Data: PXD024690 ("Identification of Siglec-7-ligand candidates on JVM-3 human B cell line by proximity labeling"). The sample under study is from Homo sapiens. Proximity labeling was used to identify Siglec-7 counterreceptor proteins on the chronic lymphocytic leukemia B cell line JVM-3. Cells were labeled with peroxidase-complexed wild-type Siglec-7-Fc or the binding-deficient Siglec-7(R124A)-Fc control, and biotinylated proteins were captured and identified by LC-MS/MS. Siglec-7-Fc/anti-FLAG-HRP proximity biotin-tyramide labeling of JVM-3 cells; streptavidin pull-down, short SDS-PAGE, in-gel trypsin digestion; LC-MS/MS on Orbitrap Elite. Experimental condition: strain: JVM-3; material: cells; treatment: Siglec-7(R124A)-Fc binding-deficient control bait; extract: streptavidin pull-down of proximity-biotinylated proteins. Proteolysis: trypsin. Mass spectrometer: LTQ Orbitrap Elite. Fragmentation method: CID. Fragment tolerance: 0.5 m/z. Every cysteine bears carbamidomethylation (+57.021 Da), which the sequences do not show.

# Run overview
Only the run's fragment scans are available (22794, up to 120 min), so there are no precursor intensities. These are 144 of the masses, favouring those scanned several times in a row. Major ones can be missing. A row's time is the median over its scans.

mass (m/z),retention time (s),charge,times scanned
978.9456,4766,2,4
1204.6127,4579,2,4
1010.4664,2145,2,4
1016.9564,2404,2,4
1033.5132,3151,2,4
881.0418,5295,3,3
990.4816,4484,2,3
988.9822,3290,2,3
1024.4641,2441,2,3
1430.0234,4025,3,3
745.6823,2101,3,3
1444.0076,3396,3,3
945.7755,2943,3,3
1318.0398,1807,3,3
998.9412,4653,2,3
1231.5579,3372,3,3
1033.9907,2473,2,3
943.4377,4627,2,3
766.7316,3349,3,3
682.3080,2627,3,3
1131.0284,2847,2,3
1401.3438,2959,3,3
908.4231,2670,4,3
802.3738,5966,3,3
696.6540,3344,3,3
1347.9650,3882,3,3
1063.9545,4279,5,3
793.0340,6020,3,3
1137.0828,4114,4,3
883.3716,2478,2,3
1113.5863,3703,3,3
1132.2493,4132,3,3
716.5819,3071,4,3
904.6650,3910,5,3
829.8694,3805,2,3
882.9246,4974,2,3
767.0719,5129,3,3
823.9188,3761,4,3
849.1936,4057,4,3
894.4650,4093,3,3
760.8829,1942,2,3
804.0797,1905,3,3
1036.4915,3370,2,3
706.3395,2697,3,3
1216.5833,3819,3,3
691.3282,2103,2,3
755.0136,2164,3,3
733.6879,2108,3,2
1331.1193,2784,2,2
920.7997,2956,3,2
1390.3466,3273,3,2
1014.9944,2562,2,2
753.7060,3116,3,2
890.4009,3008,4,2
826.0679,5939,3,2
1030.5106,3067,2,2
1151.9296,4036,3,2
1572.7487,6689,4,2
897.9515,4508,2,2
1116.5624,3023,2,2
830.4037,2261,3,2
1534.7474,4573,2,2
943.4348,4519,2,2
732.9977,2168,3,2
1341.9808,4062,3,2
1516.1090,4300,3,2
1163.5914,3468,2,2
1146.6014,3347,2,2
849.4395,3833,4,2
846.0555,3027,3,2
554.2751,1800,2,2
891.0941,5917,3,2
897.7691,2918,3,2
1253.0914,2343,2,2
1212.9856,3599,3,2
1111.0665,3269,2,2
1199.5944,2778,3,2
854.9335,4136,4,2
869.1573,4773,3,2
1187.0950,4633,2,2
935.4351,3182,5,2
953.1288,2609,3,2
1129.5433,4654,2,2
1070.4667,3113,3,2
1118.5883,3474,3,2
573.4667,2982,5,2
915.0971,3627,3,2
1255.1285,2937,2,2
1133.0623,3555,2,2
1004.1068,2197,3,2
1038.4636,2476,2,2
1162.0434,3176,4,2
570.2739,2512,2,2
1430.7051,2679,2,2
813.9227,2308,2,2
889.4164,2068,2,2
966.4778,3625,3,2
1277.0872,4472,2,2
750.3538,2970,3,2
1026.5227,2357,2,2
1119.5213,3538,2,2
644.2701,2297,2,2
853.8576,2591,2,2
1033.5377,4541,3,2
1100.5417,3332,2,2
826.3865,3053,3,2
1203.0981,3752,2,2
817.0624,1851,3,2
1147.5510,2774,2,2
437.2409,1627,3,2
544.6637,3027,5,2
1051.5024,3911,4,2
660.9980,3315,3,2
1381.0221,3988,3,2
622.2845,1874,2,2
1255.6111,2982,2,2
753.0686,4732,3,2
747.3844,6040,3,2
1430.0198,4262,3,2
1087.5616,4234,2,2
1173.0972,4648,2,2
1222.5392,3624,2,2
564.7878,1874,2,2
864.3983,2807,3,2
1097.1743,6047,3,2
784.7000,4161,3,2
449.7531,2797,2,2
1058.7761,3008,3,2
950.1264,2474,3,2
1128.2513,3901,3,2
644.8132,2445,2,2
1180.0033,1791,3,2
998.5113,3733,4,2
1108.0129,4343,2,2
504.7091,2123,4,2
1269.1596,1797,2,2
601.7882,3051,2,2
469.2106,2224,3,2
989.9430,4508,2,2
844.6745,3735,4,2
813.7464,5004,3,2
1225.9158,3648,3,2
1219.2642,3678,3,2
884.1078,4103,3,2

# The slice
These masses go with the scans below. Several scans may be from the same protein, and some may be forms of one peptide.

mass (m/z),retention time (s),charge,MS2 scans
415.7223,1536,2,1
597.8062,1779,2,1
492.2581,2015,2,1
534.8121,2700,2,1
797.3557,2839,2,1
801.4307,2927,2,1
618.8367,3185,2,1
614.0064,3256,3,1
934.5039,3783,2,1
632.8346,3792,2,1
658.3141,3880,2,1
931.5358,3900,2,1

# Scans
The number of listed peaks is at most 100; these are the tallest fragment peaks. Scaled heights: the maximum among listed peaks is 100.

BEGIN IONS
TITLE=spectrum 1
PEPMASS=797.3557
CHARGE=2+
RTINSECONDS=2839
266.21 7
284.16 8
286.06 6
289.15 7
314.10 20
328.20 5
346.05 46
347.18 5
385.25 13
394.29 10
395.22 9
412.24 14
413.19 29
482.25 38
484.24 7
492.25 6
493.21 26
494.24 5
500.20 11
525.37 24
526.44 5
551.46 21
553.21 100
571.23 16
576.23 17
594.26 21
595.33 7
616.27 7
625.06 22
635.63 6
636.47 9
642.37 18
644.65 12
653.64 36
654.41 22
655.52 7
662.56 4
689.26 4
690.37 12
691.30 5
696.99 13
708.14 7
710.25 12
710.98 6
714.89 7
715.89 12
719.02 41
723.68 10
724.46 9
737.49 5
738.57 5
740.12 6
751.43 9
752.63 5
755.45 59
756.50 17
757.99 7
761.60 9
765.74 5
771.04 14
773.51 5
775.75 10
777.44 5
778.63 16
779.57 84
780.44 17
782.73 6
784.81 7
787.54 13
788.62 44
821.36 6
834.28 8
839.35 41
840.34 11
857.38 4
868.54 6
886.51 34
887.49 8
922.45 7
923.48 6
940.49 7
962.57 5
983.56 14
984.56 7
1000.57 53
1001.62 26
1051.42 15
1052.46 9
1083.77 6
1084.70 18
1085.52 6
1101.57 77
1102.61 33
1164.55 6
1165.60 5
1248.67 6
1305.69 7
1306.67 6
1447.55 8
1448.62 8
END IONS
Call: [Formyl]-EMGFTNMTEIQHK (prob. 0.90)
From: ATP-dependent RNA helicase DDX18 (DDX18, Q9NVP1)
Labelled peaks: 284.16 is y2, 412.24 is y3, 525.37 is y4, 654.41 is y5, 755.45 is y6, 886.51 is y7, 1000.57 is y8, 1101.57 is y9, 551.46 is y9^2, 1248.67 is y10, 625.06 is y10^2, 1305.69 is y11, 653.64 is y11^2, 719.02 is y12^2, 289.15 is b2, 346.05 is b3, 493.21 is b4, 594.26 is b5, 839.35 is b7, 940.49 is b8, 1447.55 is b12, 266.21 is y2-H2O, 394.29 is y3-H2O, 636.47 is y5-H2O, 737.49 is y6-H2O, 868.54 is y7-H2O, 983.56 is y8-NH3, 328.20 is b3-H2O, 576.23 is b5-H2O, 690.37 is b6-H2O, 821.36 is b7-H2O, 922.45 is b8-H2O, 1051.42 is b9-H2O, 1164.55 is b10-H2O, 788.62 is precursor-H2O^2, 494.24 is b4 M+1, 526.44 is y4 M+1, 595.33 is b5 M+1, 655.52 is y5 M+1, 756.50 is y6 M+1, 840.34 is b7 M+1, 887.49 is y7 M+1, 984.56 is y8-NH3 M+1, 1001.62 is y8 M+1, 1052.46 is b9-H2O M+1, 1102.61 is y9 M+1, 1306.67 is y11 M+1, 1448.62 is b12 M+1

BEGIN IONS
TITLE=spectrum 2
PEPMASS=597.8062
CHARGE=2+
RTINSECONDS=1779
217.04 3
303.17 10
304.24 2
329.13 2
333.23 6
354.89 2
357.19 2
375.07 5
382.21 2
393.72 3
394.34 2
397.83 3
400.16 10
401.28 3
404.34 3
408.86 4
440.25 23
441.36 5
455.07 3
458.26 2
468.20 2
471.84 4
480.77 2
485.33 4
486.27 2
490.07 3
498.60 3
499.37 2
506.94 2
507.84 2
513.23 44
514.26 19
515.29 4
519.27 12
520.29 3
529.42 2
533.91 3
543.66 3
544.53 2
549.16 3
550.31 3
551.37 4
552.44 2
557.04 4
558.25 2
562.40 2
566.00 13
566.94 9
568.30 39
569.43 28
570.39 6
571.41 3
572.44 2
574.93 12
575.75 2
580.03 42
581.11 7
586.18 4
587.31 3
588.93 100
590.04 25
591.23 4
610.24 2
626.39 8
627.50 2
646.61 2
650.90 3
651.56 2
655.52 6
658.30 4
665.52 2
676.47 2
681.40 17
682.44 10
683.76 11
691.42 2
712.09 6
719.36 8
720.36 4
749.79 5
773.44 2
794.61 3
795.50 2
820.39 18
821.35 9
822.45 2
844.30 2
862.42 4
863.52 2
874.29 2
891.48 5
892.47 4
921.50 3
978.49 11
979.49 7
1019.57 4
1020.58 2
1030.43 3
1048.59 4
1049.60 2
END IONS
Call: unknown

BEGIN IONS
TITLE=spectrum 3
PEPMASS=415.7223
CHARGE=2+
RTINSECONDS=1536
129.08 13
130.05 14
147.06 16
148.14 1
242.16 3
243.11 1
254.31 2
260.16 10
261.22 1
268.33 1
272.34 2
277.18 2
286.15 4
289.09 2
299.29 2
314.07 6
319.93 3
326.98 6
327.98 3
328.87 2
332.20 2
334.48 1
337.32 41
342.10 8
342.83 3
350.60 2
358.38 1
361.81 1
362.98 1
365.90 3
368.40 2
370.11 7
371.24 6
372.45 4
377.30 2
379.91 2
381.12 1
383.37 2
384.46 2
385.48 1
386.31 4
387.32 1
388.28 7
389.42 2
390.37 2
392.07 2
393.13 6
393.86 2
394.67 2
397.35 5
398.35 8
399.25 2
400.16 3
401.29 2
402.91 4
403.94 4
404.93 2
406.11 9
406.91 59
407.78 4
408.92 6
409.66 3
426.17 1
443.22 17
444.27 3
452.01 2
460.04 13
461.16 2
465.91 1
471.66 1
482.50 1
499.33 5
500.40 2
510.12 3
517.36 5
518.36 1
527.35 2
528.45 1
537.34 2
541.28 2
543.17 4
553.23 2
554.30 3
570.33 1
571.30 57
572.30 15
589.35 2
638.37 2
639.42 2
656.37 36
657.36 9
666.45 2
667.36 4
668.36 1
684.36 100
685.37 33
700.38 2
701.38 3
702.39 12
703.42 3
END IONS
Call: [Formyl]-GREEAIK (prob. 0.80)
From: Myosin-11 (MYH11, P35749), if the peptide is right
Labelled peaks: 147.06 is y1, 260.16 is y2, 571.30 is b5, 684.36 is b6, 129.08 is y1-H2O, 130.05 is y1-NH3, 443.22 is y4-NH3, 554.30 is b5-NH3, 667.36 is b6-NH3, 406.91 is precursor-H2O^2, 444.27 is y4-NH3 M+1, 668.36 is b6-NH3 M+1, 685.37 is b6 M+1

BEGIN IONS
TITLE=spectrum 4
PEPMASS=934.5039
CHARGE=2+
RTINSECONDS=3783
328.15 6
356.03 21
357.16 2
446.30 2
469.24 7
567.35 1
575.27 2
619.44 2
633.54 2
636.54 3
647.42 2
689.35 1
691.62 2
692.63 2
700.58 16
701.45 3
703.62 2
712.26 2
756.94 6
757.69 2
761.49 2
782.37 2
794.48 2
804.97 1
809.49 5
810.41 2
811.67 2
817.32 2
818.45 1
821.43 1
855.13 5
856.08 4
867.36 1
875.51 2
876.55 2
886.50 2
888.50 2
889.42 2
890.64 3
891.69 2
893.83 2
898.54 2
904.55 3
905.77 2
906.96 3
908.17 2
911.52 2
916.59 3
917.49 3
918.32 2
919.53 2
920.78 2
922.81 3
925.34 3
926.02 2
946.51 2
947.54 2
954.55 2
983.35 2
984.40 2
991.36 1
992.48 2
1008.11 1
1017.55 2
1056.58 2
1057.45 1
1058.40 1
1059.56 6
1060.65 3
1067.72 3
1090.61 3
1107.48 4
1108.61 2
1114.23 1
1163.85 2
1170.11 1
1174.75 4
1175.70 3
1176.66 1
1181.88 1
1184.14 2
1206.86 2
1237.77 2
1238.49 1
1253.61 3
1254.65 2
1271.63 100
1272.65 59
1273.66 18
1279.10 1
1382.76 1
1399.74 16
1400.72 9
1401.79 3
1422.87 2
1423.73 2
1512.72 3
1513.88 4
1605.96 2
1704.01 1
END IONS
Call: [Formyl]-MPVIKPDIANWELSVK (prob. 0.85)
From: Propionyl-CoA carboxylase alpha chain, mitochondrial (PCCA, P05165)
Labelled peaks: 575.27 is y5, 875.51 is y7, 946.51 is y8, 1059.56 is y9, 1174.75 is y10, 1271.63 is y11, 636.54 is y11^2, 1399.74 is y12, 700.58 is y12^2, 1512.72 is y13, 756.94 is y13^2, 855.13 is y15^2, 356.03 is b3, 469.24 is b4, 809.49 is b7, 1107.48 is b10, 1422.87 is b12, 1253.61 is y11-H2O, 904.55 is b8-H2O, 1090.61 is b10-NH3, 328.15 is a3, 357.16 is b3 M+1, 810.41 is b7 M+1, 1060.65 is y9 M+1, 1108.61 is b10 M+1, 1175.70 is y10 M+1, 1272.65 is y11 M+1, 1400.72 is y12 M+1, 1423.73 is b12 M+1

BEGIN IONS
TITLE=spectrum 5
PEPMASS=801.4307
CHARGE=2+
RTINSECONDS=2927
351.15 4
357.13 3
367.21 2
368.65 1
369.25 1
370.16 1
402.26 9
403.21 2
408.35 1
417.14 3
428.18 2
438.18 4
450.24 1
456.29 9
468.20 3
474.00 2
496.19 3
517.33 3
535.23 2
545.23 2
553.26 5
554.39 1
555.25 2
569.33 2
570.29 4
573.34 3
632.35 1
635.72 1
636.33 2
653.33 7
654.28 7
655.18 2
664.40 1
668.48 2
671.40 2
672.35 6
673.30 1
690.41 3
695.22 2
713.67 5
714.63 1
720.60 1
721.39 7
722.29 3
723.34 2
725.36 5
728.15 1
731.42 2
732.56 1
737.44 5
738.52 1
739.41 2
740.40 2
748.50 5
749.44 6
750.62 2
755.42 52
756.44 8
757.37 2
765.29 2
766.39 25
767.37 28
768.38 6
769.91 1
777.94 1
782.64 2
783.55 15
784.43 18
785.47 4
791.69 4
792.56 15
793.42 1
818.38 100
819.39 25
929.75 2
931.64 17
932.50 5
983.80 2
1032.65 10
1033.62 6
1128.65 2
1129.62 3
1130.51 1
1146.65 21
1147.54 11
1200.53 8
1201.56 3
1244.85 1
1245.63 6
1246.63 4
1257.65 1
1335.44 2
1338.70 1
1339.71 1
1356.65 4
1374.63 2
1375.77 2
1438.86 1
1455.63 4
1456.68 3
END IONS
Call: [Formyl]-KAEVNTIPGFDGVVK (prob. 0.75); K[Formyl]AEVNTIPGFDGVVK (prob. 0.05)
Too few site-determining ions to place the modification firmly.
From: Propionyl-CoA carboxylase alpha chain, mitochondrial (PCCA, P05165), if the peptide is right
Labelled peaks for the first candidate: 402.26 is y4, 517.33 is y5, 721.39 is y7, 818.38 is y8, 931.64 is y9, 1032.65 is y10, 1146.65 is y11, 1245.63 is y12, 357.13 is b3, 456.29 is b4, 570.29 is b5, 671.40 is b6, 784.43 is b7, 1200.53 is b11, 1356.65 is b13, 1455.63 is b14, 1128.65 is y11-H2O, 1129.62 is y11-NH3, 438.18 is b4-H2O, 553.26 is b5-NH3, 653.33 is b6-H2O, 654.28 is b6-NH3, 766.39 is b7-H2O, 767.37 is b7-NH3, 428.18 is a4, 792.56 is precursor-H2O^2, 403.21 is y4 M+1, 554.39 is b5-NH3 M+1, 655.18 is b6-NH3 M+1, 722.29 is y7 M+1, 768.38 is b7-NH3 M+1, 785.47 is b7 M+1, 819.39 is y8 M+1, 932.50 is y9 M+1, 1033.62 is y10 M+1, 1130.51 is y11-NH3 M+1, 1147.54 is y11 M+1, 1201.56 is b11 M+1, 1246.63 is y12 M+1, 1456.68 is b14 M+1

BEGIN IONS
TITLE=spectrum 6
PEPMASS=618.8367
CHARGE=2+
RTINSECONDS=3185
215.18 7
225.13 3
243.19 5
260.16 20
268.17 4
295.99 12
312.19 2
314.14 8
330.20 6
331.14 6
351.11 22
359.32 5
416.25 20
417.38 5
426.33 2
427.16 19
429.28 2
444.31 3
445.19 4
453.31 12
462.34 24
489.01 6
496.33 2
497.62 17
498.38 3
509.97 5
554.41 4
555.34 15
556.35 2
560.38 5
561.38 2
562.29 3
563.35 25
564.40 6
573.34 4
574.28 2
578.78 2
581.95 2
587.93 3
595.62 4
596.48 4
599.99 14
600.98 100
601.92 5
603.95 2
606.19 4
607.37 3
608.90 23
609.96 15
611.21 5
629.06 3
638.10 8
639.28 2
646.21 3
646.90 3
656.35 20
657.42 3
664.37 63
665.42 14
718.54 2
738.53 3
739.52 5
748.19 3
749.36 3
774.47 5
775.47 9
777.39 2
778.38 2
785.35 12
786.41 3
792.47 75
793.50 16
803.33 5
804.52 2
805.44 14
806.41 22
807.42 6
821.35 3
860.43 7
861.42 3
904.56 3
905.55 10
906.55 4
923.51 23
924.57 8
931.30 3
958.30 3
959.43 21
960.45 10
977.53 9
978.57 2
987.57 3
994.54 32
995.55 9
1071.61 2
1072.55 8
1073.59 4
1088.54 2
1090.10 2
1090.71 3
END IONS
Call: ELAMQTFGVLK (prob. 0.99)
From: ATP-dependent RNA helicase DDX18 (DDX18, Q9NVP1)
Labelled peaks: 260.16 is y2, 359.32 is y3, 416.25 is y4, 563.35 is y5, 664.37 is y6, 792.47 is y7, 923.51 is y8, 462.34 is y8^2, 994.54 is y9, 314.14 is b3, 445.19 is b4, 573.34 is b5, 821.35 is b7, 774.47 is y7-H2O, 775.47 is y7-NH3, 905.55 is y8-H2O, 225.13 is b2-H2O, 427.16 is b4-H2O, 555.34 is b5-H2O, 656.35 is b6-H2O, 803.33 is b7-H2O, 860.43 is b8-H2O, 959.43 is b9-H2O, 1072.55 is b10-H2O, 215.18 is a2, 977.53 is b9 or y9-NH3, 417.38 is y4 M+1, 556.35 is b5-H2O M+1, 564.40 is y5 M+1, 657.42 is b6-H2O M+1, 665.42 is y6 M+1, 793.50 is y7 M+1, 804.52 is b7-H2O M+1, 924.57 is y8 M+1, 995.55 is y9 M+1

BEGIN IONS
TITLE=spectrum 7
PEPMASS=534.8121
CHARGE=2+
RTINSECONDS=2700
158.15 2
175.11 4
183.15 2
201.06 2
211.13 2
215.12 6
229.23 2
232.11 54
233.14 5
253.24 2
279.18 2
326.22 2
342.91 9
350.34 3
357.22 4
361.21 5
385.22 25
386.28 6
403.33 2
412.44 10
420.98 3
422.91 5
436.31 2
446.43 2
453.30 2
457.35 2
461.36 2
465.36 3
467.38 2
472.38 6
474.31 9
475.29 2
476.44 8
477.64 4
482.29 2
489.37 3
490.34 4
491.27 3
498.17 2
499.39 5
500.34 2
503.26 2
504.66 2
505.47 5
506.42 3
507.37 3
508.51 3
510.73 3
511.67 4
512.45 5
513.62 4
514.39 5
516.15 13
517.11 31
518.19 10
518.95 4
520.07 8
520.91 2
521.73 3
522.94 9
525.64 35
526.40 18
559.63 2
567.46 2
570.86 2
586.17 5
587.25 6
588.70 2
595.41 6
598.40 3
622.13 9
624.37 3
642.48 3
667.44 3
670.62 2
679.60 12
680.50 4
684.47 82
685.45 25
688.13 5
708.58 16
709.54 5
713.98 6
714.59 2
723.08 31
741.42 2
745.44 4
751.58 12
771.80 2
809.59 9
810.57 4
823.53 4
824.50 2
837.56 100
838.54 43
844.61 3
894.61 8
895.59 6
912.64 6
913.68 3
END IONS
Call: [Formyl]-SIRPLLEGR (prob. 0.65); S[Formyl]IRPLLEGR (prob. 0.20)
Too few site-determining ions to place the modification firmly.
From: ATP-dependent RNA helicase DDX18 (DDX18, Q9NVP1)
Labelled peaks for the first candidate: 175.11 is y1, 232.11 is y2, 361.21 is y3, 474.31 is y4, 684.47 is y6, 342.91 is y6^2, 385.22 is b3, 482.29 is b4, 595.41 is b5, 708.58 is b6, 837.56 is b7, 894.61 is b8, 158.15 is y1-NH3, 667.44 is y6-NH3, 823.53 is y7-NH3, 211.13 is b2-H2O, 465.36 is b4-NH3, 357.22 is a3, 567.46 is a5, 809.59 is a7, 525.64 is precursor-H2O^2, 386.28 is b3 M+1, 475.29 is y4 M+1, 685.45 is y6 M+1, 709.54 is b6 M+1, 824.50 is y7-NH3 M+1, 838.54 is b7 M+1, 895.59 is b8 M+1

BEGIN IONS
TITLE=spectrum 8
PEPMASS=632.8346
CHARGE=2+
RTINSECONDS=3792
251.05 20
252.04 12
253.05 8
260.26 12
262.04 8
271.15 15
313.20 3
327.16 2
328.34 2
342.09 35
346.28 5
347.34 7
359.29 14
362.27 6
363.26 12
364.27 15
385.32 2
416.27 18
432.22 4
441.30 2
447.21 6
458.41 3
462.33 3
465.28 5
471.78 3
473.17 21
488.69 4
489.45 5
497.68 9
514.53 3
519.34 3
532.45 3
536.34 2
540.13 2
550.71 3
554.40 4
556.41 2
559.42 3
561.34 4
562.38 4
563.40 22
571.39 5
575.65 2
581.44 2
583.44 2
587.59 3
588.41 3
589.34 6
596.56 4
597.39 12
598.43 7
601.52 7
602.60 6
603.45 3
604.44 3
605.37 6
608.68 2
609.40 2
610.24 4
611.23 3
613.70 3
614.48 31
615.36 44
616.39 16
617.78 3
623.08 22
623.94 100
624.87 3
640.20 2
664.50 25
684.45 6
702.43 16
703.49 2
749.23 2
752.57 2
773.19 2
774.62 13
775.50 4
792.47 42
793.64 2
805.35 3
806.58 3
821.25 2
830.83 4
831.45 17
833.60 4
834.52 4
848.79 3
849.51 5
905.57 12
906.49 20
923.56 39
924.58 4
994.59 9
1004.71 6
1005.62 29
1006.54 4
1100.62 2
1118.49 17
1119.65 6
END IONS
Against scan 6, this peptide measures about 28.00 Da heavier. The peaks in common include that scan's y2, y3, y4, y5, y6, y7, y8 and y9. Moved by the same mass: scan 6's b3 to 342.09, b4 to 473.17, b7 to 849.51.
Call: [Formyl]-ELAMQTFGVLK (prob. 0.90)
From: ATP-dependent RNA helicase DDX18 (DDX18, Q9NVP1)
Labelled peaks: 260.26 is y2, 359.29 is y3, 416.27 is y4, 563.40 is y5, 664.50 is y6, 792.47 is y7, 923.56 is y8, 994.59 is y9, 497.68 is y9^2, 271.15 is b2, 342.09 is b3, 473.17 is b4, 702.43 is b6, 849.51 is b7, 906.49 is b8, 1005.62 is b9, 1118.49 is b10, 905.57 is y8-H2O, 831.45 is b7-H2O, 1100.62 is b10-H2O, 623.94 is precursor-H2O^2, 703.49 is b6 M+1, 793.64 is y7 M+1, 924.58 is y8 M+1, 1006.54 is b9 M+1, 1119.65 is b10 M+1

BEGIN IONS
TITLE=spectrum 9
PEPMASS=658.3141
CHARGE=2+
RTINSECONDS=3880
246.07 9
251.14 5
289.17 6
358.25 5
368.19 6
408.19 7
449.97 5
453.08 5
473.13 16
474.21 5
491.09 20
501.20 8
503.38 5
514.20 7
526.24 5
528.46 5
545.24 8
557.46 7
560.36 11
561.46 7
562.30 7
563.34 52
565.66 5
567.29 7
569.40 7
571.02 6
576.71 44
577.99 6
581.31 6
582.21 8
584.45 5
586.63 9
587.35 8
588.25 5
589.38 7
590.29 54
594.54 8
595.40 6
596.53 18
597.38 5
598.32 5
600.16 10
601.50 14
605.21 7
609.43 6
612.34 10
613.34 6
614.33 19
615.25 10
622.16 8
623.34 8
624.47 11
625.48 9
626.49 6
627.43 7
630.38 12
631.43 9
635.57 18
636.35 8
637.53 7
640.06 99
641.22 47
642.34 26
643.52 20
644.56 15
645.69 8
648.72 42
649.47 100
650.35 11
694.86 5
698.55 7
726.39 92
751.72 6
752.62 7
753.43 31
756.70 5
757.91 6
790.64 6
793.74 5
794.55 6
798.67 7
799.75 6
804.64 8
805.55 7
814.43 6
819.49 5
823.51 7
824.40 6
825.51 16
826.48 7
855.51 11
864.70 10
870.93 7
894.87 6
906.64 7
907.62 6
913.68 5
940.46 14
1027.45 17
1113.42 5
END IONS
Call: [Formyl]-FLSDVYPDGFK (prob. 0.90)
From: Propionyl-CoA carboxylase alpha chain, mitochondrial (PCCA, P05165)
Labelled peaks: 563.34 is y5, 726.39 is y6, 825.51 is y7, 940.46 is y8, 1027.45 is y9, 289.17 is b2, 590.29 is b5, 753.43 is b6, 358.25 is b3-H2O, 649.47 is precursor-H2O^2, 826.48 is y7 M+1

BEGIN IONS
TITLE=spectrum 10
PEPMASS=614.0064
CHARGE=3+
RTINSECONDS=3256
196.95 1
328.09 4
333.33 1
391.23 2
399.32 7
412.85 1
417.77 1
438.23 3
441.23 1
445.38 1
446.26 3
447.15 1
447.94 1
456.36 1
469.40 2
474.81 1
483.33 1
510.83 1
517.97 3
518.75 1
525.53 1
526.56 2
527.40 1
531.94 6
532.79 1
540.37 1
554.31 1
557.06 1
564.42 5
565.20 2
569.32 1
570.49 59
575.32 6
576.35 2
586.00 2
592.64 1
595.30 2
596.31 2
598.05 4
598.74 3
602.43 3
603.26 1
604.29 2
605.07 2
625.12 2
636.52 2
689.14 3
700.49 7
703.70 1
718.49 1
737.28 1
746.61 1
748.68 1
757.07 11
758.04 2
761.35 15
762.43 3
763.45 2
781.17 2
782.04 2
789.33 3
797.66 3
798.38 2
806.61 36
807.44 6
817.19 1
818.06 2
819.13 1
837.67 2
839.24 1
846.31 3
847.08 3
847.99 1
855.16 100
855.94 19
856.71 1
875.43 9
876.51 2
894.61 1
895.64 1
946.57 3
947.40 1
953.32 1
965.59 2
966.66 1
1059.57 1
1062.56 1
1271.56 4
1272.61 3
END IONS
Compared with scan 4, this peptide measures about 28.00 Da lighter. The peaks in common include that scan's y5, y7, y8, y11, y12^2, y13^2 and y15^2. Moved by the same mass: that scan's b3 to 328.09.
Call: MPVIKPDIANWELSVK (prob. 0.99)
From: Propionyl-CoA carboxylase alpha chain, mitochondrial (PCCA, P05165)
Labelled peaks: 446.26 is y4, 575.32 is y5, 761.35 is y6, 875.43 is y7, 438.23 is y7^2, 946.57 is y8, 1271.56 is y11, 700.49 is y12^2, 757.07 is y13^2, 806.61 is y14^2, 855.16 is y15^2, 570.49 is y15^3, 328.09 is b3, 965.59 is b9, 447.15 is y4 M+1, 576.35 is y5 M+1, 762.43 is y6 M+1, 947.40 is y8 M+1, 966.66 is b9 M+1, 1272.61 is y11 M+1

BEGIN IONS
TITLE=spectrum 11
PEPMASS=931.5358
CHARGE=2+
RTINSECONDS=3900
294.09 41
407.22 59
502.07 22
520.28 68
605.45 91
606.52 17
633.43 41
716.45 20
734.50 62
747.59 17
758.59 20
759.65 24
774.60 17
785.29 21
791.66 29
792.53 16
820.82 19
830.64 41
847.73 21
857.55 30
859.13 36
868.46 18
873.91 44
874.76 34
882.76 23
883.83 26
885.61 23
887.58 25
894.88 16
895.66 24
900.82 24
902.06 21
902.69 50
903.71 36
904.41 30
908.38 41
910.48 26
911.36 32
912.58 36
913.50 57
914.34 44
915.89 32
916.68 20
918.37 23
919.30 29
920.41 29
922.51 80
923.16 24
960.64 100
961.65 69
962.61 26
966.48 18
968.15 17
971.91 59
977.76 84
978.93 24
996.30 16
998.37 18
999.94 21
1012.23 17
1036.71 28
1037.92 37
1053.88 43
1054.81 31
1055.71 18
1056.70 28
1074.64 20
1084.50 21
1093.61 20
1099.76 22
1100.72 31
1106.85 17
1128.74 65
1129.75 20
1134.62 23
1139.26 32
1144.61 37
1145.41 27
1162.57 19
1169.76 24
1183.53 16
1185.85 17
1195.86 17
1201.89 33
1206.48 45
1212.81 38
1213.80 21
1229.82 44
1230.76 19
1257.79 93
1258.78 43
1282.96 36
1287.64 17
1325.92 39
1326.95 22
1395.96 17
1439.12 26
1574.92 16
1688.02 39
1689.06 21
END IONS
Call: [Formyl]-GHALLILRPEELGFLR (prob. 0.75)
From: ATP-dependent RNA helicase DDX18 (DDX18, Q9NVP1), if the peptide is right
Labelled peaks: 605.45 is y5, 734.50 is y6, 960.64 is y8, 1229.82 is y10, 785.29 is y13^2, 820.82 is y14^2, 294.09 is b3, 407.22 is b4, 520.28 is b5, 633.43 is b6, 902.69 is b8, 1128.74 is b10, 1257.79 is b11, 1574.92 is b14, 1688.02 is b15, 716.45 is y6-H2O, 885.61 is b8-NH3, 922.51 is precursor-H2O^2, 606.52 is y5 M+1, 903.71 is b8 M+1, 961.65 is y8 M+1, 1129.75 is b10 M+1, 1230.76 is y10 M+1, 1258.78 is b11 M+1, 1689.06 is b15 M+1

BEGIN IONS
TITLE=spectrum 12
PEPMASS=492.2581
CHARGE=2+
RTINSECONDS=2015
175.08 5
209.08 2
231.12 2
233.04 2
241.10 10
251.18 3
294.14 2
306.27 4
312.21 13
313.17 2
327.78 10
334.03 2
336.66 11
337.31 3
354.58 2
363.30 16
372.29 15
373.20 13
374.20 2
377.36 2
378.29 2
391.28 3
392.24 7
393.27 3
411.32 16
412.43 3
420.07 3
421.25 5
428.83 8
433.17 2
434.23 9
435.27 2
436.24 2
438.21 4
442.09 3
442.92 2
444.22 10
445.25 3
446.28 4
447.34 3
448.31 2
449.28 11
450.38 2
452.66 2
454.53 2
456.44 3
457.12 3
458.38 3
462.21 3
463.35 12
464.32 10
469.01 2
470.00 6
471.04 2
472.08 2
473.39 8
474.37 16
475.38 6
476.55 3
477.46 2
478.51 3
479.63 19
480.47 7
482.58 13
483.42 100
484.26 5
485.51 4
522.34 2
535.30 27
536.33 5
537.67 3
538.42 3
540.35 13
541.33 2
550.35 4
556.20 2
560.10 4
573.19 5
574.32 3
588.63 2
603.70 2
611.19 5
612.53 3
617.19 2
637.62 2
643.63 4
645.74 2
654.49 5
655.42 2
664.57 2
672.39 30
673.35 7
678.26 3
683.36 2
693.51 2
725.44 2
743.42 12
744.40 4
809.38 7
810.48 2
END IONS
Call: [Formyl]-VIAHTQMR (prob. 0.90)
From: Large ribosomal subunit protein uL3 (RPL3, P39023)
Labelled peaks: 175.08 is y1, 306.27 is y2, 434.23 is y3, 535.30 is y4, 672.39 is y5, 336.66 is y5^2, 743.42 is y6, 372.29 is y6^2, 428.83 is y7^2, 241.10 is b2, 312.21 is b3, 449.28 is b4, 550.35 is b5, 809.38 is b7, 483.42 is precursor-H2O^2, 435.27 is y3 M+1, 450.38 is b4 M+1, 536.33 is y4 M+1, 673.35 is y5 M+1, 744.40 is y6 M+1, 810.48 is b7 M+1

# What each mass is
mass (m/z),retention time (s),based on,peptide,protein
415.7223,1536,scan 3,[Formyl]-GREEAIK (uncertain),"MYH11, if the peptide is right"
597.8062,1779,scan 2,no label,-
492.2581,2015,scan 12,[Formyl]-VIAHTQMR,RPL3
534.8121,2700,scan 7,[Formyl]-SIRPLLEGR (site uncertain),DDX18
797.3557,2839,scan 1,[Formyl]-EMGFTNMTEIQHK,DDX18
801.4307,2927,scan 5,[Formyl]-KAEVNTIPGFDGVVK (uncertain),"PCCA, if the peptide is right"
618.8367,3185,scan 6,ELAMQTFGVLK,DDX18
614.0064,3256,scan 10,MPVIKPDIANWELSVK,PCCA
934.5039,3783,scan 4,[Formyl]-MPVIKPDIANWELSVK,PCCA
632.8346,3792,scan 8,[Formyl]-ELAMQTFGVLK,DDX18
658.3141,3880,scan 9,[Formyl]-FLSDVYPDGFK,PCCA
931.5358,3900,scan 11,[Formyl]-GHALLILRPEELGFLR (uncertain),"DDX18, if the peptide is right"

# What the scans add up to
- Scans 1, 6, 7 and 8: 3 peptides of ATP-dependent RNA helicase DDX18 (DDX18, Q9NVP1). These scans cover residues 196-217 and 262-272 of its 670 residues. Scan 11 may belong here too.
- Scans 4, 9 and 10: 2 peptides of Propionyl-CoA carboxylase alpha chain, mitochondrial (PCCA, P05165). These scans cover residues 503-513 and 549-564 of its 728 residues. Scan 5 may belong here too.